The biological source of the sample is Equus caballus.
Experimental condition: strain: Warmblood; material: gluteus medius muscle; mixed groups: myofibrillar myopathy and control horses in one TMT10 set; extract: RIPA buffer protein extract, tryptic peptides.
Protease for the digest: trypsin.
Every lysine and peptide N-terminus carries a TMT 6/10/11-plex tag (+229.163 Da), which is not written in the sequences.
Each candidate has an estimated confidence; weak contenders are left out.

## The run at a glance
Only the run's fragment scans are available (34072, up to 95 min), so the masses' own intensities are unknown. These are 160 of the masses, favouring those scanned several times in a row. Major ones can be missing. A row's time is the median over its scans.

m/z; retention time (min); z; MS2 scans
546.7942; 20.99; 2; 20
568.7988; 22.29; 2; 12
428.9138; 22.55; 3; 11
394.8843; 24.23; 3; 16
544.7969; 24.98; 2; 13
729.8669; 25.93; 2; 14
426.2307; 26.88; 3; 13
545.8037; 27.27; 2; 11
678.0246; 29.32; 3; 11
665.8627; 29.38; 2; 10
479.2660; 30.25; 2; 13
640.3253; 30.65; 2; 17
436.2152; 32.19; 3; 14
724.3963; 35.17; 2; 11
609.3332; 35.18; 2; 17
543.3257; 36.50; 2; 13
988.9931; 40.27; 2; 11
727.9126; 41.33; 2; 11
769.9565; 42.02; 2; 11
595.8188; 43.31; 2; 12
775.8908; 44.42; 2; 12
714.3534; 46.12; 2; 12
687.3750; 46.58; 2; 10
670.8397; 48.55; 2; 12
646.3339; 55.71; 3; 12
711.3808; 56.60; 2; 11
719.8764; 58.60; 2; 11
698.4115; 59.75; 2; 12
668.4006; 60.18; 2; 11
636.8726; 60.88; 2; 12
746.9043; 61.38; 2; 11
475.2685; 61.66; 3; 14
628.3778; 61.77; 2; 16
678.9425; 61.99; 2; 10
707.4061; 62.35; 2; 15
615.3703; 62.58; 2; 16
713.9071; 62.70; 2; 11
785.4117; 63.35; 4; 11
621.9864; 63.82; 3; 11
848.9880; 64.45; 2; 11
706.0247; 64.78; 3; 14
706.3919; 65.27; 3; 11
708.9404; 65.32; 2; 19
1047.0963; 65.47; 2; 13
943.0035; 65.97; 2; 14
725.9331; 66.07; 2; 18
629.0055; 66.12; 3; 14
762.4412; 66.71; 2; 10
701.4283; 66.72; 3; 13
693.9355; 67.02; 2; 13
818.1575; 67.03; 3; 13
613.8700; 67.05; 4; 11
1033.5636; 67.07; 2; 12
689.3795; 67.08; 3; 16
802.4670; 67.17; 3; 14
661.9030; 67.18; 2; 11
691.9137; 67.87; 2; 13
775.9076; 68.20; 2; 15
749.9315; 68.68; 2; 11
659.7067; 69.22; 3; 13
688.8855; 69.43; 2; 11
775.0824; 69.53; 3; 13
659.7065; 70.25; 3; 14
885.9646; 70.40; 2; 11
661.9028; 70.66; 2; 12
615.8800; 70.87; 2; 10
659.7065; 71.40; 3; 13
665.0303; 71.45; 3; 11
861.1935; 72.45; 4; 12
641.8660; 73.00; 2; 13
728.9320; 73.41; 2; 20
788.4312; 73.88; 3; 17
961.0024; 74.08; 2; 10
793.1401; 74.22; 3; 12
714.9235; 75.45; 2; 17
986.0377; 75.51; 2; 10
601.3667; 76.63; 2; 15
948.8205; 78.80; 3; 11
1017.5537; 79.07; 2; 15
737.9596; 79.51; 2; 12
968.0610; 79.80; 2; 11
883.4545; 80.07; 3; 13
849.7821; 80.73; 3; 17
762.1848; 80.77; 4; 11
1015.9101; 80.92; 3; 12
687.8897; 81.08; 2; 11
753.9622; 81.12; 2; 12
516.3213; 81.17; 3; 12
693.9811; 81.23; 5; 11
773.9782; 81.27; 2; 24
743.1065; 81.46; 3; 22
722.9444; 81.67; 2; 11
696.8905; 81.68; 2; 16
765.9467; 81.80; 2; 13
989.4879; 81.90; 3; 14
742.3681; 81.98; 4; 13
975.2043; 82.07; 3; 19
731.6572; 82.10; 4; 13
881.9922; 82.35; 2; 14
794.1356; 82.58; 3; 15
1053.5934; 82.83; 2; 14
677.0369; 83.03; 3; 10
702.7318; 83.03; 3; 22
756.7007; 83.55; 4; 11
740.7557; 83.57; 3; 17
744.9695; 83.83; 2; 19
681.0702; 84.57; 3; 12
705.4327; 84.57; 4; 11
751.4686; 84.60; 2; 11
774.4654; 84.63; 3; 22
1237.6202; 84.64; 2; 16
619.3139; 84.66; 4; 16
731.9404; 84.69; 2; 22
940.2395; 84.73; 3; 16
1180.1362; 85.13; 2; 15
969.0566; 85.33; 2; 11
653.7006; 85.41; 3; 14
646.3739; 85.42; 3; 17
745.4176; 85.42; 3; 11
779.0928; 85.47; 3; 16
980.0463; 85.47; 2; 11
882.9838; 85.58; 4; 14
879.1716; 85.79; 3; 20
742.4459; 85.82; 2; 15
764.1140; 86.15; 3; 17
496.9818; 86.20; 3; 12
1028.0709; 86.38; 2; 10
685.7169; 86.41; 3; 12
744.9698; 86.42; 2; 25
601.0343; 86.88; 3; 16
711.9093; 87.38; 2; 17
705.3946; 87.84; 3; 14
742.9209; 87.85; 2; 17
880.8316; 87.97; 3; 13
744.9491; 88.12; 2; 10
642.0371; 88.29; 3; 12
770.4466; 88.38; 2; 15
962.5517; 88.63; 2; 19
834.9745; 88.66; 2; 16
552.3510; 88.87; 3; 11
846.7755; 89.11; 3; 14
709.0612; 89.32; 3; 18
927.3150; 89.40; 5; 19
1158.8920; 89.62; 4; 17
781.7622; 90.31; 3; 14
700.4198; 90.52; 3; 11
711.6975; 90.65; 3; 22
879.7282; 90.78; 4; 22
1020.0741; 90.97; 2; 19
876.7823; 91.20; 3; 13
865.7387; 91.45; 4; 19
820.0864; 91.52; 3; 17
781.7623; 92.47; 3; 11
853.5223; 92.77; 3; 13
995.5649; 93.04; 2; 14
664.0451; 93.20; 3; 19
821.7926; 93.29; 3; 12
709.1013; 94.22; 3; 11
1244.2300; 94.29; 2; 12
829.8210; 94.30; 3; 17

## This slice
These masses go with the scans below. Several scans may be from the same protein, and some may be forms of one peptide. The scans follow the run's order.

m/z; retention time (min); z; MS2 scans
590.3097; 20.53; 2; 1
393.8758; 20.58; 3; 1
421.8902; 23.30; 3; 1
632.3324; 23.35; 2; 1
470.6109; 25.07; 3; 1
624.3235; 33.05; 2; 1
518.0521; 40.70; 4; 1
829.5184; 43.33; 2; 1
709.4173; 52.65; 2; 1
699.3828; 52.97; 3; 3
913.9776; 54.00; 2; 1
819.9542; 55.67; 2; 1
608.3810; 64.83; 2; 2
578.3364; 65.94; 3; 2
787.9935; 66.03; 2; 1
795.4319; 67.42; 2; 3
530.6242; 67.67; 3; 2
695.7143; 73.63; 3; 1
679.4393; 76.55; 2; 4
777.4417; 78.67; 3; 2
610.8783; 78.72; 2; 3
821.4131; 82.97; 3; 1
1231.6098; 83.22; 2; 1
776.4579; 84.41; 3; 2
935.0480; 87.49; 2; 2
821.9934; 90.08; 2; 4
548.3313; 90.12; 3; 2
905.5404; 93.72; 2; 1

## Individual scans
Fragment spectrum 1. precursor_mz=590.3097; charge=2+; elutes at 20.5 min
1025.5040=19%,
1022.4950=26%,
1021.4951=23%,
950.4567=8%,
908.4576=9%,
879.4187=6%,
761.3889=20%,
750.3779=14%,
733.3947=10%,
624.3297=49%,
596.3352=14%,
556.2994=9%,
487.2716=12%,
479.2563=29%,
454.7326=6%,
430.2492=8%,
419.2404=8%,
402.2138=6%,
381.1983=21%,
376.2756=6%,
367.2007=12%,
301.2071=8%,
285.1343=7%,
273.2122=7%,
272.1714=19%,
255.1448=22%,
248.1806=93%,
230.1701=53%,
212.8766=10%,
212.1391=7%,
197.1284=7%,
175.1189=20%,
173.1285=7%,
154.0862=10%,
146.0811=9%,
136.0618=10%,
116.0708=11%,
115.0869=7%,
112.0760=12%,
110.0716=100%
Explained peaks: y1 +R 175.1189, y2 +P 272.1714, y3 +F 419.2404, y4 +H 556.2994, y6 +GH 750.3779, y7 +E 879.4187, b1 +A 301.2071, b2 +E 430.2492, b3 +G 487.2716, b4 +H 624.3297, b5 +H 761.3889, b5++ 381.1983, b6 +F 908.4576, b6++ 454.7326, y2-NH3 255.1448, y3-NH3 402.2138, a1 273.2122, a4 596.3352, a5 733.3947, HF internal 285.1343, H immonium 110.0716, tag ion 230.1701
Peptide matches:
  AEGHHFPR (confidence 99%)
Source protein: N-acyl-aliphatic-L-amino acid amidohydrolase (ACY1, F6R8T8)

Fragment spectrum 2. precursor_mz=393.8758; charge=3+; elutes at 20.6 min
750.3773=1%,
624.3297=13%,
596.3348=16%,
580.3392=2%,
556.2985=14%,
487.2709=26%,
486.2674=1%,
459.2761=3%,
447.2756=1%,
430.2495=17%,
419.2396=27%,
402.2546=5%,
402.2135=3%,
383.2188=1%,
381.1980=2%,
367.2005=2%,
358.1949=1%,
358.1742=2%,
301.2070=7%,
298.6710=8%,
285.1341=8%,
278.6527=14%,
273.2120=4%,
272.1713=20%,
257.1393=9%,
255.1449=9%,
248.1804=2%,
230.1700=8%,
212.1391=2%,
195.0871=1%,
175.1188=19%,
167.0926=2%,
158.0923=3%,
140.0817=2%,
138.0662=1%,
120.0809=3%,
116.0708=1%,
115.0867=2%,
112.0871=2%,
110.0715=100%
The same neutral mass as scan 1, in a different charge state and at about the same time. Recurring here: that scan's b3, b4, b5++, y1, y2, y3, y4 and y6.
Explained peaks: y1 +R 175.1188, y2 +P 272.1713, y3 +F 419.2396, y4 +H 556.2985, y4++ 278.6527, y6 +GH 750.3773, b1 +A 301.2070, b2 +E 430.2495, b3 +G 487.2709, b4 +H 624.3297, b5++ +H 381.1980, y1-NH3 158.0923, y2-NH3 255.1449, y3-NH3 402.2135, a1 273.2120, a2 402.2546, a3 459.2761, a4 596.3348, GH-CO internal 167.0926, GH internal 195.0871, HF-CO internal 257.1393, HF internal 285.1341, H immonium 110.0715, R-NH3 immonium 112.0871, F immonium 120.0809, tag ion 230.1700
Peptide matches:
  AEGHHFPR (confidence 99%)
Source protein: N-acyl-aliphatic-L-amino acid amidohydrolase (ACY1, F6R8T8)

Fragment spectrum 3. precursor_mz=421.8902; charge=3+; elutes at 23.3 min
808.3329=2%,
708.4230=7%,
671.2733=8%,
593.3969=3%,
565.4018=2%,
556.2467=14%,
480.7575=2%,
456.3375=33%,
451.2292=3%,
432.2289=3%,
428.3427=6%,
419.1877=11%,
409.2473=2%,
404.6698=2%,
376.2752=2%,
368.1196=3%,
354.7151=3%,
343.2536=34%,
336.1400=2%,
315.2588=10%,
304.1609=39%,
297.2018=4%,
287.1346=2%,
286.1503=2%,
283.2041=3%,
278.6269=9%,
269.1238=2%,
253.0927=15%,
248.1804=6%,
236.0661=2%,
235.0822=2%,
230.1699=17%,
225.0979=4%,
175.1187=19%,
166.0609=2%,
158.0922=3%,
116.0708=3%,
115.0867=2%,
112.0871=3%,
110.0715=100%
Explained peaks: y1 +R 175.1187, y2 +E 304.1609, y3 +D 419.1877, y4 +H 556.2467, y4++ 278.6269, y5 +D 671.2733, y5++ 336.1400, y6 +H 808.3329, y6++ 404.6698, b1 +L 343.2536, b2 +L 456.3375, b3 +H 593.3969, b3++ 297.2018, b4 +D 708.4230, b4++ 354.7151, b6++ +HD 480.7575, y1-NH3 158.0922, y2-H2O 286.1503, y2-NH3 287.1346, a1 315.2588, a2 428.3427, a3 565.4018, HD-CO internal 225.0979, HD internal 253.0927, DHD internal 368.1196, H immonium 110.0715, R-NH3 immonium 112.0871, tag ion 230.1699
Peptide matches:
  LLHDHDER (confidence 99%)
Source protein: N-acyl-aliphatic-L-amino acid amidohydrolase (ACY1, F6R8T8)

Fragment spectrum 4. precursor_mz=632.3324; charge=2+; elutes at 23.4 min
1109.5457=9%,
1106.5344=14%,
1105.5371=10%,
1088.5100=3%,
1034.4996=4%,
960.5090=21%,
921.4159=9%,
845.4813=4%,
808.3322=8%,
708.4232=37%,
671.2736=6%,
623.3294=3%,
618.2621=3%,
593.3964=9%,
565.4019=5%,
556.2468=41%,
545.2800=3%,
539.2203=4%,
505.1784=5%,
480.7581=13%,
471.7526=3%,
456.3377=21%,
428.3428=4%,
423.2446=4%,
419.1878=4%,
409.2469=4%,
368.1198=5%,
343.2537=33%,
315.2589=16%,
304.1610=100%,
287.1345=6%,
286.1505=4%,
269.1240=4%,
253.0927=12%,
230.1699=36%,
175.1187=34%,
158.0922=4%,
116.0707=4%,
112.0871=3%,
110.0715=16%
Same neutral mass as scan 3, at another charge and at about the same time. The peaks in common include that scan's b4, b6++, y1, y2, y3, y4, y5 and y6.
Explained peaks: y1 +R 175.1187, y2 +E 304.1610, y3 +D 419.1878, y4 +H 556.2468, y5 +D 671.2736, y6 +H 808.3322, y7 +L 921.4159, b1 +L 343.2537, b2 +L 456.3377, b3 +H 593.3964, b4 +D 708.4232, b5 +H 845.4813, b5++ 423.2446, b6 +D 960.5090, b6++ 480.7581, b7++ +E 545.2800, y1-NH3 158.0922, y2-H2O 286.1505, y2-NH3 287.1345, y4-NH3 539.2203, b6-H2O++ 471.7526, a1 315.2589, a2 428.3428, a3 565.4019, prec-H2O++ 623.3294, HD internal 253.0927, DHD internal 368.1198, HDHD internal 505.1784, H immonium 110.0715, R-NH3 immonium 112.0871, tag ion 230.1699
Peptide matches:
  LLHDHDER (confidence 99%)
Source protein: N-acyl-aliphatic-L-amino acid amidohydrolase (ACY1, F6R8T8)

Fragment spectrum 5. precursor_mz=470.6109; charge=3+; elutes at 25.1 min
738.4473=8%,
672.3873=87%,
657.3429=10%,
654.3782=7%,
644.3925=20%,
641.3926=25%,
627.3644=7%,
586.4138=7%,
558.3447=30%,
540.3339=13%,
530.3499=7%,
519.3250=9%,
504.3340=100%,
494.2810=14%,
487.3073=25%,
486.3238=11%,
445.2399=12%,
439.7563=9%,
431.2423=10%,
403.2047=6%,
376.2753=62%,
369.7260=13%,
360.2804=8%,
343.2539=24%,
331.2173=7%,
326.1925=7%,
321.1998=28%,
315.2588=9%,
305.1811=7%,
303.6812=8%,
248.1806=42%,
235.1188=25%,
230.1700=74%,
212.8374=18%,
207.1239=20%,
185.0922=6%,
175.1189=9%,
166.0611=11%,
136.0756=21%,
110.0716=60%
Explained peaks: y1 +K 376.2753, y2 +Q 504.3340, y3 +H 641.3926, y3++ 321.1998, y4 +P 738.4473, y4++ 369.7260, b1 +L 343.2539, b3 +QS 558.3447, b4 +N 672.3873, y2-H2O 486.3238, y2-NH3 487.3073, b3-H2O 540.3339, b4-H2O 654.3782, b6-NH3++ 445.2399, a1 315.2588, a3 530.3499, a4 644.3925, PH-CO internal 207.1239, PH internal 235.1188, H immonium 110.0716, tag ion 230.1700
Peptide matches:
  LQSNPHQK (confidence 99%)
Source protein: N-acyl-aliphatic-L-amino acid amidohydrolase (ACY1, F6R8T8)

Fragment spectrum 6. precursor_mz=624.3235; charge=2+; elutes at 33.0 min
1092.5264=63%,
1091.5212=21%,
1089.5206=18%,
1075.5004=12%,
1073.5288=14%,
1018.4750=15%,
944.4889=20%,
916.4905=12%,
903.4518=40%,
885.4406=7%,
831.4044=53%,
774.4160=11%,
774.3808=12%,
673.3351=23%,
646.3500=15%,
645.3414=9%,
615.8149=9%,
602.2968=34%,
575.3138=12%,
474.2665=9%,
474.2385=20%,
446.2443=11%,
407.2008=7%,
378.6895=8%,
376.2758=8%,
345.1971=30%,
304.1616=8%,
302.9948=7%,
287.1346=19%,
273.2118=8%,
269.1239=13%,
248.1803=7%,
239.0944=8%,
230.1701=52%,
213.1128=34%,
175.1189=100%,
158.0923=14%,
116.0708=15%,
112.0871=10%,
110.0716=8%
Explained peaks: y1 +R 175.1189, y8 903.4518, b1 +D 345.1971, b2 +T 446.2443, b5 +ISQ 774.4160, b8 +SPD 1073.5288, y1-NH3 158.0923, y8-H2O 885.4406, prec-NH3++ 615.8149, R-NH3 immonium 112.0871, tag ion 230.1701
Peptide matches:
  DTISQSPDR (confidence 99%)
Source protein: RPGR interacting protein 1 (RPGRIP1, F6ZPU0)

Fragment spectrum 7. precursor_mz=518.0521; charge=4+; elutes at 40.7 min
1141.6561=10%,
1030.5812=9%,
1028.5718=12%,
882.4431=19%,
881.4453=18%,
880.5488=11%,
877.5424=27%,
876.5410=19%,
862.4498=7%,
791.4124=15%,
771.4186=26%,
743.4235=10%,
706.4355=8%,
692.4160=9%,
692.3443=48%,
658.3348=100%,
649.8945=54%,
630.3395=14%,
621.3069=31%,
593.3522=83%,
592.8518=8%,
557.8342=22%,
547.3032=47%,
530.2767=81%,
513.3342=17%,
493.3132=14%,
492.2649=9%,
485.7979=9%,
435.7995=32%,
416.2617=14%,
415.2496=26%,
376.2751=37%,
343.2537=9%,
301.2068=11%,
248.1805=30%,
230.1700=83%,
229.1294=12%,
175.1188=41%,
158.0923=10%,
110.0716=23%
Explained peaks: y1 +K 376.2751, y2 +H 513.3342, y3++ +K 435.7995, y4++ +D 493.3132, y5++ +E 557.8342, y6++ +A 593.3522, y7++ +L 649.8945, y8++ +I 706.4355, b1 +A 301.2068, b2 +N 415.2496, b3 +D 530.2767, b4 +Q 658.3348, b5 +I 771.4186, a4 630.3395, a5 743.4235, H immonium 110.0716, tag ion 230.1700
Peptide matches:
  ANDQILAEDKHK (confidence 99%)
Source protein: Adenosine kinase (ADK, A0A9L0RCJ9)

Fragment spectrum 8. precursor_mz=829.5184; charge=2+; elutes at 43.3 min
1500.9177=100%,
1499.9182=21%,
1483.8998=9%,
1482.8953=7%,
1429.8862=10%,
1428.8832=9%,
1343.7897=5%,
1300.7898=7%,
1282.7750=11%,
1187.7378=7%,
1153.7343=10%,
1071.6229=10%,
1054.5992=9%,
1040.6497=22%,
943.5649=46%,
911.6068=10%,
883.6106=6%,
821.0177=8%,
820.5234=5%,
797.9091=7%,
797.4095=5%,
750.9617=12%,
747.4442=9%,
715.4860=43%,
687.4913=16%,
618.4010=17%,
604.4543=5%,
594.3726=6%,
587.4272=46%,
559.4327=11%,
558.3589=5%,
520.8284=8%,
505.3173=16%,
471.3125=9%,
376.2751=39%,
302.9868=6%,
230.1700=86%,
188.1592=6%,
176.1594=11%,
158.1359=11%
Explained peaks: y1 +K 376.2751, y2 +E 505.3173, y3 +I 618.4010, y4 +E 747.4442, y6 +PV 943.5649, y7 +Q 1071.6229, b1 +K 587.4272, b2 +Q 715.4860, b4 +PV 911.6068, b5 +E 1040.6497, b5++ 520.8284, b6 +I 1153.7343, b7 +E 1282.7750, y7-NH3 1054.5992, a1 559.4327, a2 687.4913, a4 883.6106, prec-H2O++ 820.5234, prec-NH3++ 821.0177, tag ion 230.1700
Peptide matches:
  KQPVEIEK (confidence 99%)
Source protein: Haptoglobin (LOC100067869, F6XWM5)

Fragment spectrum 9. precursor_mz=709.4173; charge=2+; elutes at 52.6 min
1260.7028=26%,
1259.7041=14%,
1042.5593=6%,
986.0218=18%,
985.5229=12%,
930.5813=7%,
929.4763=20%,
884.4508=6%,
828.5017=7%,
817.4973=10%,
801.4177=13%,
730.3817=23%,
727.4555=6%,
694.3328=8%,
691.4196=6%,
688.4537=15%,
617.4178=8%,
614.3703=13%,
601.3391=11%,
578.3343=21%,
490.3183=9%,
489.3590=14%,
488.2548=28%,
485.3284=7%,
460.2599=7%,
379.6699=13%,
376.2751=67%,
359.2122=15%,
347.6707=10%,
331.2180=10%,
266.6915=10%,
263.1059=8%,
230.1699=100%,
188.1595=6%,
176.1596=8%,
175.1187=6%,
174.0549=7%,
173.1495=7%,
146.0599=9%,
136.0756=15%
Explained peaks: y1 +K 376.2751, y2 +I 489.3590, y3 +Q 617.4178, y4 +A 688.4537, y5 +E 817.4973, y6 +I 930.5813, b1 +E 359.2122, b2 +E 488.2548, b3 +I 601.3391, b4 +E 730.3817, b5 +A 801.4177, b6 +Q 929.4763, b7 +I 1042.5593, a1 331.2180, a2 460.2599, tag ion 230.1699
Peptide matches:
  EEIEAQIK (confidence 98%)
Source protein: 26S proteasome non-ATPase regulatory subunit 9 (PSMD9, F7CPI8)

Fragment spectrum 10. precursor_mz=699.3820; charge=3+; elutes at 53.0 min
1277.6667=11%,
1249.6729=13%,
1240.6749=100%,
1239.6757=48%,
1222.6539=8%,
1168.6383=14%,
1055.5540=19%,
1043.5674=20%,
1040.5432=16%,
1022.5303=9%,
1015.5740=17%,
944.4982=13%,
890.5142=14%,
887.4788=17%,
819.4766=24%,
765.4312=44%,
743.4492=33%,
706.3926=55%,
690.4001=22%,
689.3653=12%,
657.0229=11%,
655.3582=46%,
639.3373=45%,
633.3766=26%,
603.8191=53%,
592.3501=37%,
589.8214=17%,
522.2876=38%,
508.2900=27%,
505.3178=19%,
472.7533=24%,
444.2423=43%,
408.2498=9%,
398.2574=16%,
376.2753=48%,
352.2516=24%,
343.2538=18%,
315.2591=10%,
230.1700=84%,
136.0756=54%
Explained peaks: y1 +K 376.2753, y2 +E 505.3178, y3 +S 592.3501, y4 +N 706.3926, y5 +L 819.4766, y6 +A 890.5142, b1 +L 343.2538, b6 887.4788, b6++ 444.2423, b7 +G 944.4982, b7++ 472.7533, b8 +V 1043.5674, b8++ 522.2876, b9++ +Y 603.8191, b10 +A 1277.6667, b10++ 639.3373, y4-NH3 689.3653, a1 315.2591, a8 1015.5740, a10 1249.6729, Y immonium 136.0756, tag ion 230.1700
Peptide matches:
  LRSEGDGVYALNSEK (confidence 99%)
Source protein: Haptoglobin (LOC100067869, F6XWM5)

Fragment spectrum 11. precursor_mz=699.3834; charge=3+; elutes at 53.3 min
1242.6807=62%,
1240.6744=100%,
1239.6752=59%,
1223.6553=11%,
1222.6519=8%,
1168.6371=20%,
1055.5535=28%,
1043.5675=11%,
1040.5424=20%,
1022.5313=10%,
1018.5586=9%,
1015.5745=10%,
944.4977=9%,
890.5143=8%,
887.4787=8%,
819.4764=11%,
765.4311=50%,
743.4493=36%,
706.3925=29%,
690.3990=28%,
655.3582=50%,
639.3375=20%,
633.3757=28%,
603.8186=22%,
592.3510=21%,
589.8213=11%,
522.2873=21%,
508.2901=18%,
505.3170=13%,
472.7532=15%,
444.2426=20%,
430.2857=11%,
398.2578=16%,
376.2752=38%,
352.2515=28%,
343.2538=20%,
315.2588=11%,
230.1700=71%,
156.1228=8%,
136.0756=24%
The same precursor as scan 10 and at about the same time. Shared peaks include that scan's b9++, b10++, y1, y2, y3, y4, y5 and y6.
Explained peaks: y1 +K 376.2752, y2 +E 505.3170, y3 +S 592.3510, y4 +N 706.3925, y5 +L 819.4764, y6 +A 890.5143, b1 +L 343.2538, b6 887.4787, b6++ 444.2426, b7 +G 944.4977, b7++ 472.7532, b8 +V 1043.5675, b8++ 522.2873, b9++ +Y 603.8186, b10++ +A 639.3375, a1 315.2588, a8 1015.5745, Y immonium 136.0756, tag ion 230.1700
Peptide matches:
  LRSEGDGVYALNSEK (confidence 98%)
Source protein: Haptoglobin (LOC100067869, F6XWM5)

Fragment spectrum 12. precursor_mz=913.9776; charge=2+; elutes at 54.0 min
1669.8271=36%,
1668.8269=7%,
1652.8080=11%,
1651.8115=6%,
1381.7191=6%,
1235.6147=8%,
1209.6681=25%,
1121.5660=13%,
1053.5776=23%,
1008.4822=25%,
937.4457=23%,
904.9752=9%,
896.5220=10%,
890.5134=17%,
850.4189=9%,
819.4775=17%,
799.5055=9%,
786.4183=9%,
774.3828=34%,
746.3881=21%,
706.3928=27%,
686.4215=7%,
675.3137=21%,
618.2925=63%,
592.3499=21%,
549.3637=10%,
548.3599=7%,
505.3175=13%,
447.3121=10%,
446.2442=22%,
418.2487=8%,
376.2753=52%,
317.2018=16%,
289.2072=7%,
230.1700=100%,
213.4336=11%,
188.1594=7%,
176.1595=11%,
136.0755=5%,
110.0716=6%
Relative to scan 10, this peptide measures about 269.18 Da lighter. Recurring here: scan 10's y1, y2, y3, y4, y5 and y6. Moved by the same mass: scan 10's b6 to 618.2925 (b4 here), b7 to 675.3137 (b5 here), b8 to 774.3828 (b6 here), b10 to 1008.4822 (b8 here).
Explained peaks: y1 +K 376.2753, y2 +E 505.3175, y3 +S 592.3499, y4 +N 706.3928, y5 +L 819.4775, y6 +A 890.5134, y7 +Y 1053.5776, y9 +GV 1209.6681, y11 +GD 1381.7191, b1 +S 317.2018, b2 +E 446.2442, b4 +GD 618.2925, b5 +G 675.3137, b6 +V 774.3828, b7 +Y 937.4457, b8 +A 1008.4822, b9 +L 1121.5660, b10 +N 1235.6147, a1 289.2072, a2 418.2487, a6 746.3881, prec-H2O++ 904.9752, Y immonium 136.0755, tag ion 230.1700
Peptide matches:
  SEGDGVYALNSEK (confidence 99%)
Source protein: Haptoglobin (LOC100067869, F6XWM5)

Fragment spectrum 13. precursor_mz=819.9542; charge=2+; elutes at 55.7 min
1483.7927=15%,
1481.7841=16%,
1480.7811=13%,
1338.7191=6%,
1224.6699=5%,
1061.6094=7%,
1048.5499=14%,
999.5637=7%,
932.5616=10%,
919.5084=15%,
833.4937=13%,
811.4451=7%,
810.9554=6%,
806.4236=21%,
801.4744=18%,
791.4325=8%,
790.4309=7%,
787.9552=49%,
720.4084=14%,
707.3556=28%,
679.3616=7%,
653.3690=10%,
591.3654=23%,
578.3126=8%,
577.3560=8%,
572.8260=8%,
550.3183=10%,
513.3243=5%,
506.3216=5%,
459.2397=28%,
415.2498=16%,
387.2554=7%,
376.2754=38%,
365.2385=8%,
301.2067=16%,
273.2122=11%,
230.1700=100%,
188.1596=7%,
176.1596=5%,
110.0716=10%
Explained peaks: y1 +K 376.2754, y3 +SQ 591.3654, y4 +E 720.4084, y5 +L 833.4937, y6 +V 932.5616, y7 +E 1061.6094, y8 +Y 1224.6699, y9 +N 1338.7191, b1 +A 301.2067, b2 +N 415.2498, b3 +Y 578.3126, b4 +E 707.3556, b5 +V 806.4236, b6 +L 919.5084, b7 +E 1048.5499, a1 273.2122, a2 387.2554, a3 550.3183, a4 679.3616, prec-H2O++ 810.9554, prec-NH3++ 811.4451, tag ion 230.1700
Peptide matches:
  ANYEVLESQK (confidence 99%)
Source protein: 26S proteasome non-ATPase regulatory subunit 9 (PSMD9, F7CPI8)

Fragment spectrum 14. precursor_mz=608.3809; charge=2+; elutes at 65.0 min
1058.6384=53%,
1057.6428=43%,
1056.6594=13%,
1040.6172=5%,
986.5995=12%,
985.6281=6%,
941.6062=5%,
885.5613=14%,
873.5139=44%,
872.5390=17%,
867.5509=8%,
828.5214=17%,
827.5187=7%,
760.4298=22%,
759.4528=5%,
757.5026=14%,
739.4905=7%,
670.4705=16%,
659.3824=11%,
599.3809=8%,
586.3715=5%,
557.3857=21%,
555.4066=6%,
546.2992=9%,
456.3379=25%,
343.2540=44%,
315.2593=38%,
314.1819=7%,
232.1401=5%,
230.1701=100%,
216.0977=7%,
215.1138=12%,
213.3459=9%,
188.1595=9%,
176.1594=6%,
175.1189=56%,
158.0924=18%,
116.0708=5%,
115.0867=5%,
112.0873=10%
Explained peaks: y1 +R 175.1189, y2 +G 232.1401, y5 +SQV 546.2992, y6 +L 659.3824, y7 +T 760.4298, y8 +L 873.5139, b1 +I 343.2540, b2 +L 456.3379, b3 +T 557.3857, b4 +L 670.4705, b5 +S 757.5026, b6 +Q 885.5613, y1-NH3 158.0924, y2-NH3 215.1138, y3-NH3 314.1819, b5-H2O 739.4905, b6-H2O 867.5509, a1 315.2593, prec-H2O++ 599.3809, SQ internal 216.0977, R-NH3 immonium 112.0873, tag ion 230.1701
Peptide matches:
  ILTLSQVGR (confidence 99%)
Source protein: 26S proteasome non-ATPase regulatory subunit 5 (PSMD5, F7BBH3)

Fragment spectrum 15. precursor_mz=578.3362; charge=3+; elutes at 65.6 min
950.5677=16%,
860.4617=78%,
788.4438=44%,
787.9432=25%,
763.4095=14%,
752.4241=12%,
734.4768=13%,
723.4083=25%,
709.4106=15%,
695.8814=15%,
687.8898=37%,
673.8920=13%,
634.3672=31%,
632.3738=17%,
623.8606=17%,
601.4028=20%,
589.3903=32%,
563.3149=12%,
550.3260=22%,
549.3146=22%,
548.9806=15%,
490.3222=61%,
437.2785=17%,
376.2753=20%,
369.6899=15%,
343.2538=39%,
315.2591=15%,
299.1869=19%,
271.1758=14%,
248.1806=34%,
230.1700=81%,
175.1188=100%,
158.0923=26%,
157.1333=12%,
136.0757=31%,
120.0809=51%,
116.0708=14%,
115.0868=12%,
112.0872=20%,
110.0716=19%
Explained peaks: y1 +R 175.1188, y5 634.3672, y6 +E 763.4095, y7 +P 860.4617, y11++ 695.8814, b1 +L 343.2538, b2 +F 490.3222, b3 +V 589.3903, b5++ +QR 437.2785, b7++ +PE 550.3260, b8++ +F 623.8606, b9++ +Q 687.8898, b10++ +A 723.4083, y1-NH3 158.0923, y2-NH3 271.1758, a1 315.2591, R-NH3 immonium 112.0872, F immonium 120.0809, tag ion 230.1700
Peptide matches:
  LFVQRPEFQALR (confidence 99%)
Source protein: N-acyl-aliphatic-L-amino acid amidohydrolase (ACY1, F6R8T8)

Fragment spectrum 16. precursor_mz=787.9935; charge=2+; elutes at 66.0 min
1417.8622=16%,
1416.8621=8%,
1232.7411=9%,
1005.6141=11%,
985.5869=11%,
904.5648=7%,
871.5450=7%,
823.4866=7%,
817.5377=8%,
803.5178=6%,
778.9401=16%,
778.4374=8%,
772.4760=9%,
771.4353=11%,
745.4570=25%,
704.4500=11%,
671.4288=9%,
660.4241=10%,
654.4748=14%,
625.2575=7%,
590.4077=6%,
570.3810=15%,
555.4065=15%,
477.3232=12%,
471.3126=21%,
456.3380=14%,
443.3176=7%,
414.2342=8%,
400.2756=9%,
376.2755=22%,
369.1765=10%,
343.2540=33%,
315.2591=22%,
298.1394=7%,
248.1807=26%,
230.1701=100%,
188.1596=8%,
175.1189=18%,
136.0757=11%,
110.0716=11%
Explained peaks: y1 +K 376.2755, y2 +T 477.3232, y3 +L 590.4077, y4 +N 704.4500, y5 +V 803.5178, y6 +T 904.5648, y7 +T 1005.6141, y10 +GAV 1232.7411, b1 +L 343.2540, b2 +G 400.2756, b3 +A 471.3126, b4 +V 570.3810, b5 +T 671.4288, b6 +T 772.4760, b7 +V 871.5450, b8 +N 985.5869, a1 315.2591, a3 443.3176, tag ion 230.1701
Peptide matches:
  LGAVTTVNLTK (confidence 99%)
Source protein: N-acyl-aliphatic-L-amino acid amidohydrolase (ACY1, F6R8T8)

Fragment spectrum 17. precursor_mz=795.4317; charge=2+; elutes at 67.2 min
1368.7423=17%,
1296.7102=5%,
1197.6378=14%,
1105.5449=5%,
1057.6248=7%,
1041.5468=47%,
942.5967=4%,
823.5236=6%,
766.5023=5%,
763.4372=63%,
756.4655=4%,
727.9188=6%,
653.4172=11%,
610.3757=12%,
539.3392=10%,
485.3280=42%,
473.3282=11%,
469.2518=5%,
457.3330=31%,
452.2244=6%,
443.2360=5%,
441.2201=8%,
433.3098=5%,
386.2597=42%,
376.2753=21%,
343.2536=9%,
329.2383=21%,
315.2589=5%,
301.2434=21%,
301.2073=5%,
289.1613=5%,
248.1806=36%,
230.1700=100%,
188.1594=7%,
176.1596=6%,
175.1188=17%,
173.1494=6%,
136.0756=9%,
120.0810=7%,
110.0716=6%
Explained peaks: y1 +R 175.1188, y2 +N 289.1613, y10 1105.5449, b1 +V 329.2383, b2 +G 386.2597, b3 +V 485.3280, b5 +PA 653.4172, b6 +L 766.5023, b7 +G 823.5236, b9 +FS 1057.6248, y4-CH4SO 469.2518, y10-CH4SO 1041.5468, y12-CH4SO 1197.6378, a1 301.2434, a3 457.3330, prec-CH4SO++ 763.4372, F immonium 120.0810, tag ion 230.1700
Peptide matches:
  VGVPALGFSPM(ox)NR (confidence 99%)
Source protein: N-acyl-aliphatic-L-amino acid amidohydrolase (ACY1, F6R8T8)

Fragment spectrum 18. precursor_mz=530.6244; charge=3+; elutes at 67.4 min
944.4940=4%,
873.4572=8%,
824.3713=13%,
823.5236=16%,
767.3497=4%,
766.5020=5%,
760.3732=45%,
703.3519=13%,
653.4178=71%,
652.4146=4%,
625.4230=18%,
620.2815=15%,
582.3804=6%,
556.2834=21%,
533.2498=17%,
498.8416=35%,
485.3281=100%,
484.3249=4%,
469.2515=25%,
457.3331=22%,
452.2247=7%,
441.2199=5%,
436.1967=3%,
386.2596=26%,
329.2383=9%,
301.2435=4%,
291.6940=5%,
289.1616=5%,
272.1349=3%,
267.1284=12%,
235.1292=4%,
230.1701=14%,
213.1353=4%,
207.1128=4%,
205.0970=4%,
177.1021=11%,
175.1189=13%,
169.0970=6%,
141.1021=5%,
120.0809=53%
Same neutral mass as scan 17, in a different charge state and at about the same time. Shared peaks include scan 17's b1, b2, b3, b5, b6, b7, y1 and y2.
Explained peaks: y1 +R 175.1189, y2 +N 289.1616, y3 +M(ox) 436.1967, y4 +P 533.2498, y4++ 267.1284, y5 +S 620.2815, y6 +F 767.3497, y7 +G 824.3713, b1 +V 329.2383, b2 +G 386.2596, b3 +V 485.3281, b4 +P 582.3804, b5 +A 653.4178, b6 +L 766.5020, b7 +G 823.5236, y2-NH3 272.1349, y4-CH4SO 469.2515, y4-CH4SO++ 235.1292, y5-CH4SO 556.2834, y6-CH4SO 703.3519, y7-CH4SO 760.3732, y8-CH4SO 873.4572, y9-CH4SO 944.4940, a1 301.2435, a3 457.3331, a5 625.4230, PA-CO internal 141.1021, PA internal 169.0970, GF-CO internal 177.1021, GF internal 205.0970, F immonium 120.0809, tag ion 230.1701
Peptide matches:
  VGVPALGFSPM(ox)NR (confidence 99%)
Source protein: N-acyl-aliphatic-L-amino acid amidohydrolase (ACY1, F6R8T8)

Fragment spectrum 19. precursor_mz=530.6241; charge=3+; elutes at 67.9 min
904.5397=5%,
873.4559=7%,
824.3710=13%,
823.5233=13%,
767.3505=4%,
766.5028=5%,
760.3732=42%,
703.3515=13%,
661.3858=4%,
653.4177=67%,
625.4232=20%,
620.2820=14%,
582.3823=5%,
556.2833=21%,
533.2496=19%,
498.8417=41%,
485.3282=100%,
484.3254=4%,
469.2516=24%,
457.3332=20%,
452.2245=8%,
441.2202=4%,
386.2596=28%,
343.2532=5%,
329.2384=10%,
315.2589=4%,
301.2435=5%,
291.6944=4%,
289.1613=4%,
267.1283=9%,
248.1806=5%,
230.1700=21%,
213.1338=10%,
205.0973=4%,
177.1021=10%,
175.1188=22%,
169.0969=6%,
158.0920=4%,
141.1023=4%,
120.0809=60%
Same precursor as scan 18 and at about the same time. Recurring here: that scan's b7, y1, y2, y4, y4++, y5, y6 and y7.
Explained peaks: y1 +R 175.1188, y2 +N 289.1613, y4 +PM(ox) 533.2496, y4++ 267.1283, y5 +S 620.2820, y6 +F 767.3505, y7 +G 824.3710, b1 +V 329.2384, b2 +G 386.2596, b3 +V 485.3282, b4 +P 582.3823, b5 +A 653.4177, b6 +L 766.5028, b7 +G 823.5233, y1-NH3 158.0920, y4-CH4SO 469.2516, y5-CH4SO 556.2833, y6-CH4SO 703.3515, y7-CH4SO 760.3732, y8-CH4SO 873.4559, a1 301.2435, a3 457.3332, a5 625.4232, PA-CO internal 141.1023, PA internal 169.0969, GF-CO internal 177.1021, GF internal 205.0973, F immonium 120.0809, tag ion 230.1700
Peptide matches:
  VGVPALGFSPM(ox)NR (confidence 99%)
Source protein: N-acyl-aliphatic-L-amino acid amidohydrolase (ACY1, F6R8T8)

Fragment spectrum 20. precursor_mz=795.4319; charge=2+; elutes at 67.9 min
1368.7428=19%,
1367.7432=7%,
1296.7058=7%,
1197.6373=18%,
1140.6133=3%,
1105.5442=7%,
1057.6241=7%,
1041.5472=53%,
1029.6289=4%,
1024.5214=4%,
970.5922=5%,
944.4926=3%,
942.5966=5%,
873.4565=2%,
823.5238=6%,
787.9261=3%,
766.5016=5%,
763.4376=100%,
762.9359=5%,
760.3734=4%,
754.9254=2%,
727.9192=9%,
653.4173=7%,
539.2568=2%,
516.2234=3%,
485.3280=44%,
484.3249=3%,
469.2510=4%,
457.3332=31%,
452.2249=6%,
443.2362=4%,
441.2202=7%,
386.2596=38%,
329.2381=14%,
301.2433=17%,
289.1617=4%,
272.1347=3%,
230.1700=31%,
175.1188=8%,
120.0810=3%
The same precursor as scan 17. Recurring here: scan 17's b3, b5, b6, b7, b9, y1, y2 and y10.
Explained peaks: y1 +R 175.1188, y2 +N 289.1617, y10 1105.5442, b1 +V 329.2381, b2 +G 386.2596, b3 +V 485.3280, b5 +PA 653.4173, b6 +L 766.5016, b7 +G 823.5238, b8 +F 970.5922, b9 +S 1057.6241, y2-NH3 272.1347, y4-CH4SO 469.2510, y4-NH3 516.2234, y7-CH4SO 760.3734, y8-CH4SO 873.4565, y9-CH4SO 944.4926, y10-CH4SO 1041.5472, y11-CH4SO 1140.6133, y12-CH4SO 1197.6373, a1 301.2433, a3 457.3332, a8 942.5966, a9 1029.6289, prec-CH4SO++ 763.4376, F immonium 120.0810, tag ion 230.1700
Peptide matches:
  VGVPALGFSPM(ox)NR (confidence 99%)
Source protein: N-acyl-aliphatic-L-amino acid amidohydrolase (ACY1, F6R8T8)

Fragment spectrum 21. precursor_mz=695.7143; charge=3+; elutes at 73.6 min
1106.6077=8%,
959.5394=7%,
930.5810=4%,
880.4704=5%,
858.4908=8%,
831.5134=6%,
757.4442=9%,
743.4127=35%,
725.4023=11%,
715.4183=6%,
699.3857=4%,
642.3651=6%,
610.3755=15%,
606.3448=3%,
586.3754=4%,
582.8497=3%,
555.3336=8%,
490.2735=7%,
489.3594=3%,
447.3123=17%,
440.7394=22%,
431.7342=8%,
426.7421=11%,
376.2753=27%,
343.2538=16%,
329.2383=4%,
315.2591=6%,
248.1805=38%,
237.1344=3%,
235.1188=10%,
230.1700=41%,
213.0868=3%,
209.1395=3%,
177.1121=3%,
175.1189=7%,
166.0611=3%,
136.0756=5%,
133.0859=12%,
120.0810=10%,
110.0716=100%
Explained peaks: y1 +K 376.2753, y2 +A 447.3123, y3 +Y 610.3755, y4 +F 757.4442, y5 +T 858.4908, y6 +T 959.5394, y7 +F 1106.6077, b1 +I 343.2538, b3 +PD 555.3336, b4 +S 642.3651, b5 +T 743.4127, b6 +H 880.4704, b6++ 440.7394, b7++ +V 490.2735, b5-H2O 725.4023, b6-H2O++ 431.7342, a1 315.2591, a5 715.4183, HV-CO internal 209.1395, PD internal 213.0868, HV internal 237.1344, H immonium 110.0716, F immonium 120.0810, Y immonium 136.0756, tag ion 230.1700
Peptide matches:
  IPDSTHVFTTFYAK (confidence 99%)
Source protein: Transmembrane protein 70 (TMEM70, F7DKX3)

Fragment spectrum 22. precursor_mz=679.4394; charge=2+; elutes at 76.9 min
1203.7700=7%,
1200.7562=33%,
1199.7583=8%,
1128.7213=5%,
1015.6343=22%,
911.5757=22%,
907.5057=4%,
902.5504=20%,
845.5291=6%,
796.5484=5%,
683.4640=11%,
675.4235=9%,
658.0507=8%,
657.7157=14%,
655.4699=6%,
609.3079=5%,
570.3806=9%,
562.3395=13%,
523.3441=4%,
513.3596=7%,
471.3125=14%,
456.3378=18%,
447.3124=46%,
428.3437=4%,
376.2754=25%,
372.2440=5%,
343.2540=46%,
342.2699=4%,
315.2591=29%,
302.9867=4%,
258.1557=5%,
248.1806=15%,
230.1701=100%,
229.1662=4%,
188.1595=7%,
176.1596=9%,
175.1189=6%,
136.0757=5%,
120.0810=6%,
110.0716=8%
Explained peaks: y1 +K 376.2754, y2 +A 447.3124, y3 +D 562.3395, y4 +L 675.4235, y6 +GL 845.5291, y7 +G 902.5504, y8 +I 1015.6343, b1 +I 343.2540, b2 +I 456.3378, b3 +G 513.3596, b4 +G 570.3806, b5 +L 683.4640, b6 +L 796.5484, b7 +D 911.5757, a1 315.2591, a2 428.3437, a5 655.4699, tag ion 230.1701
Peptide matches:
  IIGGLLDAK (confidence 99%)
Source protein: Haptoglobin (LOC100067869, F6XWM5)

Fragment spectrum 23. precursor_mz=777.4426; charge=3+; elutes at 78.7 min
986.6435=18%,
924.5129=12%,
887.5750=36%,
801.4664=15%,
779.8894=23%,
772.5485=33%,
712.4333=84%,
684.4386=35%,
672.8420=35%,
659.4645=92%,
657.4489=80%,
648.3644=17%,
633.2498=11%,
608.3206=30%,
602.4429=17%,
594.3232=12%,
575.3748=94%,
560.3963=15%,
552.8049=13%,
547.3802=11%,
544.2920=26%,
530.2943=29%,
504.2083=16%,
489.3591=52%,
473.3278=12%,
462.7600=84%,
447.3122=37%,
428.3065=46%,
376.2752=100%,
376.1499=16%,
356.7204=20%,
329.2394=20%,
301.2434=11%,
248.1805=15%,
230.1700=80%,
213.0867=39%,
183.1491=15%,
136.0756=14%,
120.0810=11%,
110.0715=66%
Explained peaks: y1 +K 376.2752, y2 +I 489.3591, y3 +L 602.4429, y4 +G 659.4645, y5 +I 772.5485, y6 +D 887.5750, y7 +V 986.6435, b1 +V 329.2394, b2 +V 428.3065, b3 +F 575.3748, b4 +H 712.4333, b4++ 356.7204, b6 +PD 924.5129, b6++ 462.7600, b7++ +Y 544.2920, b8++ +Q 608.3206, b9++ +E 672.8420, b11++ +VD 779.8894, a1 301.2434, a3 547.3802, a4 684.4386, PD internal 213.0867, PDY internal 376.1499, PDYQ internal 504.2083, PDYQE internal 633.2498, H immonium 110.0715, F immonium 120.0810, Y immonium 136.0756, tag ion 230.1700
Peptide matches:
  VVFHPDYQEVDIGLIK (confidence 99%)
Source protein: Haptoglobin (LOC100067869, F6XWM5)

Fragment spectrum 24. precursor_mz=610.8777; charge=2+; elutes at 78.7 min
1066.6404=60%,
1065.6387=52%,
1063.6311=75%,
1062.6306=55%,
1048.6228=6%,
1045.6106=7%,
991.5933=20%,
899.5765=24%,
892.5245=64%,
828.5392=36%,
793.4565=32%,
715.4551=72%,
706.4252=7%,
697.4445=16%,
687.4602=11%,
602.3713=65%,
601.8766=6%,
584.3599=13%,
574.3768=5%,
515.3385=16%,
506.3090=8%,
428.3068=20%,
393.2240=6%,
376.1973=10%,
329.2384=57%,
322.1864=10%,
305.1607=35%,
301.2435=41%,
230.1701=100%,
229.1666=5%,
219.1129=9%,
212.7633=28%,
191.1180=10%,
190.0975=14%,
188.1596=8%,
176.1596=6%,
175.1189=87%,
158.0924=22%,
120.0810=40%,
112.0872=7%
Explained peaks: y1 +R 175.1189, y2 +F 322.1864, y3 +A 393.2240, y4 +L 506.3090, y6 +SI 706.4252, y7 +S 793.4565, y8 +V 892.5245, b1 +V 329.2384, b2 +V 428.3068, b3 +S 515.3385, b4 +S 602.3713, b5 +I 715.4551, b6 +L 828.5392, b7 +A 899.5765, y1-NH3 158.0924, y2-NH3 305.1607, y3-NH3 376.1973, b4-H2O 584.3599, b5-H2O 697.4445, a1 301.2435, a4 574.3768, a5 687.4602, prec-H2O++ 601.8766, AF-CO internal 191.1180, AF internal 219.1129, R-NH3 immonium 112.0872, F immonium 120.0810, tag ion 230.1701
Peptide matches:
  VVSSILAFR (confidence 99%)
Source protein: N-acyl-aliphatic-L-amino acid amidohydrolase (ACY1, F6R8T8)

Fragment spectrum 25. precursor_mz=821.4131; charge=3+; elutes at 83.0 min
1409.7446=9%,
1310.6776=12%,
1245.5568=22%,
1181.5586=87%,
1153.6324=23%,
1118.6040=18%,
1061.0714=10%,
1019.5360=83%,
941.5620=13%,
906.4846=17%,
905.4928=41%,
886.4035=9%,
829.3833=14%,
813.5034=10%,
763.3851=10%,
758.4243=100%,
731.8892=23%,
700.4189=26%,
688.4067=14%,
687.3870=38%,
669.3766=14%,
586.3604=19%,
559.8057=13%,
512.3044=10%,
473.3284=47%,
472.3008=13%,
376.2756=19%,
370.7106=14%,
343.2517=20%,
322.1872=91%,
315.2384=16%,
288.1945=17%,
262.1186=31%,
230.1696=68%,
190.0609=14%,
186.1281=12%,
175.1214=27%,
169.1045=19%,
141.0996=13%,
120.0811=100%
Explained peaks: y1 +R 175.1214, y2 +F 322.1872, y7 829.3833, y11 1245.5568, b1 +L 343.2517, b2 +E 472.3008, b5 +GGT 687.3870, b6 +A 758.4243, b7 +F 905.4928, b8 +N 1019.5360, b9 +V 1118.6040, y11-CH4SO 1181.5586, b5-H2O 669.3766, FN internal 262.1186, F immonium 120.0811, tag ion 230.1696
Peptide matches:
  LEGGTAFNVVPATM(ox)SASFDFR (confidence 99%)
Source protein: N-acyl-aliphatic-L-amino acid amidohydrolase (ACY1, F6R8T8)

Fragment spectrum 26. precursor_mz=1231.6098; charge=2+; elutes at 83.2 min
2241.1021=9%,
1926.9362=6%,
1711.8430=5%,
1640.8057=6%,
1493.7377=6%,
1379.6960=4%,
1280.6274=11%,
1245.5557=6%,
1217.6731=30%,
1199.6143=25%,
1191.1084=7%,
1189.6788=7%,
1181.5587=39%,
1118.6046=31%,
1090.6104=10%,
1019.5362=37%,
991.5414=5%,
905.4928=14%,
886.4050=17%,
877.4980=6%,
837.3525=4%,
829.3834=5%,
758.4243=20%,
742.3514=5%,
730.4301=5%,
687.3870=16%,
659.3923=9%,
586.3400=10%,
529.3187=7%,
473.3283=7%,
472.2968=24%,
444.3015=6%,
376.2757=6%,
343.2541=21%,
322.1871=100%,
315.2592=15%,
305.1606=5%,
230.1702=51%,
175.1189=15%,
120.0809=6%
The same neutral mass as scan 25, at another charge and at about the same time. Recurring here: that scan's b6, b7, b8, b9, y1, y2, y7 and y11.
Explained peaks: y1 +R 175.1189, y2 +F 322.1871, y6 742.3514, y7 +S 829.3834, y11 1245.5557, b1 +L 343.2541, b2 +E 472.2968, b3 +G 529.3187, b4 +G 586.3400, b5 +T 687.3870, b6 +A 758.4243, b7 +F 905.4928, b8 +N 1019.5362, b9 +V 1118.6046, b10 +V 1217.6731, y2-NH3 305.1606, y11-CH4SO 1181.5587, y12-CH4SO 1280.6274, y13-CH4SO 1379.6960, y14-CH4SO 1493.7377, y15-CH4SO 1640.8057, y16-CH4SO 1711.8430, y19-CH4SO 1926.9362, a1 315.2592, a2 444.3015, a5 659.3923, a6 730.4301, a7 877.4980, a8 991.5414, a9 1090.6104, a10 1189.6788, prec-CH4SO++ 1199.6143, F immonium 120.0809, tag ion 230.1702
Peptide matches:
  LEGGTAFNVVPATM(ox)SASFDFR (confidence 99%)
Source protein: N-acyl-aliphatic-L-amino acid amidohydrolase (ACY1, F6R8T8)

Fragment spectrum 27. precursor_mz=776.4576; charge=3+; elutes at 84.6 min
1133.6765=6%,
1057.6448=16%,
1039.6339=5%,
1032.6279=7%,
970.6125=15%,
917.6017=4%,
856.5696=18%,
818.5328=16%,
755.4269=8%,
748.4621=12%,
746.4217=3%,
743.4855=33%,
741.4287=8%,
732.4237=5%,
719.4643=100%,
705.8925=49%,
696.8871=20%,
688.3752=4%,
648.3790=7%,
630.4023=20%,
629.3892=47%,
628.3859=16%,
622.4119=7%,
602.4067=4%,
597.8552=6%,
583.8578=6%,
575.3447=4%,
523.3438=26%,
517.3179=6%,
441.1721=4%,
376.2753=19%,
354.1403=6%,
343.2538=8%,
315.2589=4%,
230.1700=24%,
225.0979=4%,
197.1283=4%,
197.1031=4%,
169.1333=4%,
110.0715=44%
Explained peaks: y1 +K 376.2753, y2 +F 523.3438, y3 +V 622.4119, y4 +P 719.4643, y5 +V 818.5328, y6 +V 917.6017, y7 +D 1032.6279, y8 +T 1133.6765, b1 +L 343.2538, b3 +SS 517.3179, b4 +L 630.4023, b5 +L 743.4855, b6 +L 856.5696, b7 +N 970.6125, b8 +S 1057.6448, b9++ +H 597.8552, b10++ +T 648.3790, b11++ +D 705.8925, b12++ +V 755.4269, b8-H2O 1039.6339, b11-H2O++ 696.8871, b12-H2O++ 746.4217, a1 315.2589, a4 602.4067, VP-CO internal 169.1333, SH-CO internal 197.1031, VP internal 197.1283, SH internal 225.0979, HTD internal 354.1403, SHTD internal 441.1721, H immonium 110.0715, tag ion 230.1700
Peptide matches:
  LSSLLLNSHTDVVPVFK (confidence 99%)
Source protein: N-acyl-aliphatic-L-amino acid amidohydrolase (ACY1, F6R8T8)

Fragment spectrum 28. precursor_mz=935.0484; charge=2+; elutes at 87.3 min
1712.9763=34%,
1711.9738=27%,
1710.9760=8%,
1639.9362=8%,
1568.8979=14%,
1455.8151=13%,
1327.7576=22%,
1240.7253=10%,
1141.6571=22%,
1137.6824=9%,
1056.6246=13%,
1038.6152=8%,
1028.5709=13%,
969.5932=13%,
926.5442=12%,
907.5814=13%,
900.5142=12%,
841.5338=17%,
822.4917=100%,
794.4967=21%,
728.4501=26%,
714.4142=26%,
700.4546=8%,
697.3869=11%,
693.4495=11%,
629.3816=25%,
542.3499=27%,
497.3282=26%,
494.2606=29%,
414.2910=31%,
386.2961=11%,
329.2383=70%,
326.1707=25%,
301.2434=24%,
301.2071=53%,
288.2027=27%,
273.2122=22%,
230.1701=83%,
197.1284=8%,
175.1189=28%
Explained peaks: y1 +R 175.1189, y2 +L 288.2027, y6 714.4142, y8 +SV 900.5142, y9 +Q 1028.5709, y10 +L 1141.6571, y11 +V 1240.7253, y12 +S 1327.7576, y13 +Q 1455.8151, y14 +L 1568.8979, b1 +A 301.2071, b2 +L 414.2910, b3 +Q 542.3499, b4 +S 629.3816, b5 +V 728.4501, b6 +L 841.5338, b7 +Q 969.5932, b8 +S 1056.6246, y6-NH3 697.3869, b8-H2O 1038.6152, b9-H2O 1137.6824, a1 273.2122, a2 386.2961, a5 700.4546, prec-NH3++ 926.5442, VP internal 197.1284, tag ion 230.1701
Peptide matches:
  ALQSVLQSVPLSELR (confidence 99%)
Source protein: 26S proteasome non-ATPase regulatory subunit 5 (PSMD5, F7BBH3)

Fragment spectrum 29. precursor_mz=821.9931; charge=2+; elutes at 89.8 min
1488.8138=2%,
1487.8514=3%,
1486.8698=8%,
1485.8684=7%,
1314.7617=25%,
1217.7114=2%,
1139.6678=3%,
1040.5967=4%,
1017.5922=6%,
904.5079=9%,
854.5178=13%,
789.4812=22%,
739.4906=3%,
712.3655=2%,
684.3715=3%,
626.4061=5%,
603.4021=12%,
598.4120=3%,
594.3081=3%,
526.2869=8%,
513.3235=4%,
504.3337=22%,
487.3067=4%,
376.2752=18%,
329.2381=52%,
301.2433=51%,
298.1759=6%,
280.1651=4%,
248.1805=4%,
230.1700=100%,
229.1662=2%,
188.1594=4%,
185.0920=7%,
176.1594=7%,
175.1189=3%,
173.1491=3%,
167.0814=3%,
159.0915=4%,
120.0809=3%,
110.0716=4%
Explained peaks: y1 +K 376.2752, y2 +Q 504.3337, y3 +V 603.4021, y4 +W 789.4812, y5 +D 904.5079, y6 +L 1017.5922, y8 +SI 1217.7114, y9 +P 1314.7617, b1 +V 329.2381, b3 +PS 513.3235, b4 +I 626.4061, b5 +L 739.4906, b6 +D 854.5178, b7 +W 1040.5967, b8 +V 1139.6678, y2-NH3 487.3067, a1 301.2433, a4 598.4120, PS-H2O internal 167.0814, PS internal 185.0920, PSI-H2O internal 280.1651, PSI internal 298.1759, PSILD internal 526.2869, PSILDW internal 712.3655, W immonium 159.0915, tag ion 230.1700
Peptide matches:
  VPSILDWVQK (confidence 99%)
Source protein: Haptoglobin (LOC100067869, F6XWM5)

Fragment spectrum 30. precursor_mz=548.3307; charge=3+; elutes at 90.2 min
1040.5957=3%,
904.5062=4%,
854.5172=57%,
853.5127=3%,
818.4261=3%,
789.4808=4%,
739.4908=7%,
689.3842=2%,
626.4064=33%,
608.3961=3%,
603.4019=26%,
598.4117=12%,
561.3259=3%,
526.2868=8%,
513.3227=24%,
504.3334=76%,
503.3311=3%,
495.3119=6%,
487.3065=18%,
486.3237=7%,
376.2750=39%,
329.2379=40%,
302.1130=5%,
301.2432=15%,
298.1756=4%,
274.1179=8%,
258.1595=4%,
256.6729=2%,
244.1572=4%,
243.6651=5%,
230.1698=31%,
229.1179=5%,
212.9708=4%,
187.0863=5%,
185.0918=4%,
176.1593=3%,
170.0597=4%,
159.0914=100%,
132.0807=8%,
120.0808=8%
Same neutral mass as scan 29, in a different charge state and at about the same time. Shared peaks include scan 29's b5, b6, b7, y1, y2, y3, y4 and y5.
Explained peaks: y1 +K 376.2750, y2 +Q 504.3334, y3 +V 603.4019, y4 +W 789.4808, y5 +D 904.5062, b1 +V 329.2379, b3 +PS 513.3227, b4 +I 626.4064, b5 +L 739.4908, b6 +D 854.5172, b7 +W 1040.5957, y2-H2O 486.3237, y2-NH3 487.3065, y2-NH3++ 244.1572, b3-H2O 495.3119, b4-H2O 608.3961, a1 301.2432, a4 598.4117, PS internal 185.0918, LD internal 229.1179, DW-CO internal 274.1179, PSI internal 298.1756, DW internal 302.1130, PSILD internal 526.2868, W immonium 159.0914, tag ion 230.1698
Peptide matches:
  VPSILDWVQK (confidence 99%)
Source protein: Haptoglobin (LOC100067869, F6XWM5)

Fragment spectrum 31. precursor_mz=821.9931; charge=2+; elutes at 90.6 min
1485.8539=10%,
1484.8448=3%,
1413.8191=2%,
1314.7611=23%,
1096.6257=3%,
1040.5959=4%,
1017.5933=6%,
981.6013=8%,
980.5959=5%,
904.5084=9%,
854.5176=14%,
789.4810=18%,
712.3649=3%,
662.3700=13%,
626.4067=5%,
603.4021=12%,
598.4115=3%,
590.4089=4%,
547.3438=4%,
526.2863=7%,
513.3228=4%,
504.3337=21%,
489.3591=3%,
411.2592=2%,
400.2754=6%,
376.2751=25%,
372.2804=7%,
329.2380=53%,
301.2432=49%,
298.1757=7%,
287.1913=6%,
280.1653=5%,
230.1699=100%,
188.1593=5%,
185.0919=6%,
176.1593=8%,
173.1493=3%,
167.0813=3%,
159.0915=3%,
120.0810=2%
Same precursor as scan 29. Recurring here: that scan's b7, y1, y2, y3, y4, y5, y6 and y9.
Explained peaks: y1 +K 376.2751, y2 +Q 504.3337, y3 +V 603.4021, y4 +W 789.4810, y5 +D 904.5084, y6 +L 1017.5933, y9 +PSI 1314.7611, b1 +V 329.2380, b3 +PS 513.3228, b4 +I 626.4067, b6 +LD 854.5176, b7 +W 1040.5959, a1 301.2432, a4 598.4115, PS-H2O internal 167.0813, PS internal 185.0919, PSI-H2O internal 280.1653, PSI internal 298.1757, PSIL internal 411.2592, PSILD internal 526.2863, PSILDW internal 712.3649, W immonium 159.0915, tag ion 230.1699
Peptide matches:
  VPSILDWVQK (confidence 99%)
Source protein: Haptoglobin (LOC100067869, F6XWM5)

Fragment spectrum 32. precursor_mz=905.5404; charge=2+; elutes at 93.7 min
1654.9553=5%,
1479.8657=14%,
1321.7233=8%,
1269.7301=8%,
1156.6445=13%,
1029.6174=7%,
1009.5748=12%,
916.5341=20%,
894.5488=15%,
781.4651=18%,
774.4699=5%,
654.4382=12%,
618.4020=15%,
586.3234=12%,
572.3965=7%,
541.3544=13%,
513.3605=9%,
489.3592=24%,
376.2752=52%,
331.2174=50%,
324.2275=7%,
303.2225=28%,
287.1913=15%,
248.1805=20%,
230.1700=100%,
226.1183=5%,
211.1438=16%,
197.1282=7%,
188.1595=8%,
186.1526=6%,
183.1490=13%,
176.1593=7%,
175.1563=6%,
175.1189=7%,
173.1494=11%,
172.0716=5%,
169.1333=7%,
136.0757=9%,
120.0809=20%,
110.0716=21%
Explained peaks: y1 +K 376.2752, y2 +I 489.3592, y3 +E 618.4020, y4 +Y 781.4651, y5 +I 894.5488, y6 +D 1009.5748, y7 +F 1156.6445, y8 +L 1269.7301, y10 +PI 1479.8657, b1 +T 331.2174, b3 +PI 541.3544, b4 +L 654.4382, b6 +FD 916.5341, b7 +I 1029.6174, b9 +YE 1321.7233, a1 303.2225, a3 513.3605, PI-CO internal 183.1490, PI internal 211.1438, PIL internal 324.2275, PILFD internal 586.3234, F immonium 120.0809, Y immonium 136.0757, tag ion 230.1700
Peptide matches:
  TPILFDIYEIK (confidence 99%)
Source protein: Annexin (ANXA11, A0A9L0SHJ3)

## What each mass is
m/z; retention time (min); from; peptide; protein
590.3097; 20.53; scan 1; AEGHHFPR; ACY1
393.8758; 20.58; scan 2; AEGHHFPR; ACY1
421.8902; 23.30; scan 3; LLHDHDER; ACY1
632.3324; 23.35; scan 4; LLHDHDER; ACY1
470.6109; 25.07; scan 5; LQSNPHQK; ACY1
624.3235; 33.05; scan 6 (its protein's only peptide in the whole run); DTISQSPDR; RPGRIP1 (rests on one peptide)
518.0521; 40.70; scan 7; ANDQILAEDKHK; ADK
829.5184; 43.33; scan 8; KQPVEIEK; Haptoglobin (F6XWM5)
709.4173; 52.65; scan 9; EEIEAQIK; PSMD9
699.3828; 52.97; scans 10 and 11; LRSEGDGVYALNSEK; Haptoglobin (F6XWM5)
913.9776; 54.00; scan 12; SEGDGVYALNSEK; Haptoglobin (F6XWM5)
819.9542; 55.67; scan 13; ANYEVLESQK; PSMD9
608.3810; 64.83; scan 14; ILTLSQVGR; PSMD5
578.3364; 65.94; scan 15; LFVQRPEFQALR; ACY1
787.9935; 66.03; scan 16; LGAVTTVNLTK; ACY1
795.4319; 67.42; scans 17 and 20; VGVPALGFSPM(ox)NR; ACY1
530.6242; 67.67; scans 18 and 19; VGVPALGFSPM(ox)NR; ACY1
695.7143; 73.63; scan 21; IPDSTHVFTTFYAK; TMEM70
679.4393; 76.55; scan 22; IIGGLLDAK; Haptoglobin (F6XWM5)
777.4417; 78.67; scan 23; VVFHPDYQEVDIGLIK; Haptoglobin (F6XWM5)
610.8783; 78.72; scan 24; VVSSILAFR; ACY1
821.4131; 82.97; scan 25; LEGGTAFNVVPATM(ox)SASFDFR; ACY1
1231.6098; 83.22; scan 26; LEGGTAFNVVPATM(ox)SASFDFR; ACY1
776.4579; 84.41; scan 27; LSSLLLNSHTDVVPVFK; ACY1
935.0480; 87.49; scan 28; ALQSVLQSVPLSELR; PSMD5
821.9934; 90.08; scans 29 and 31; VPSILDWVQK; Haptoglobin (F6XWM5)
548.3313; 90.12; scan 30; VPSILDWVQK; Haptoglobin (F6XWM5)
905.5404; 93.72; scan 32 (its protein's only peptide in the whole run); TPILFDIYEIK; ANXA11 (rests on one peptide)

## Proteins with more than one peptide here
- Scans 1, 2, 3, 4, 5, 15, 16, 17, 18, 19, 20, 24, 25, 26 and 27: 9 peptides of N-acyl-aliphatic-L-amino acid amidohydrolase (ACY1, F6R8T8). These scans cover residues 72-88, 130-137, 157-168, 222-230, 237-276, 355-367 and 371-378 of its 408 residues.
- Scans 8, 10, 11, 12, 22, 23, 29, 30 and 31: 6 peptides of Haptoglobin (LOC100067869, F6XWM5). These scans cover residues 77-91, 122-130, 188-211 and 352-361 of its 366 residues.
- Scans 9 and 13: 2 peptides of 26S proteasome non-ATPase regulatory subunit 9 (PSMD9, F7CPI8). These scans cover residues 48-65 of its 240 residues.
- Scans 14 and 28: 2 peptides of 26S proteasome non-ATPase regulatory subunit 5 (PSMD5, F7BBH3). These scans cover residues 25-39 and 102-110 of its 505 residues.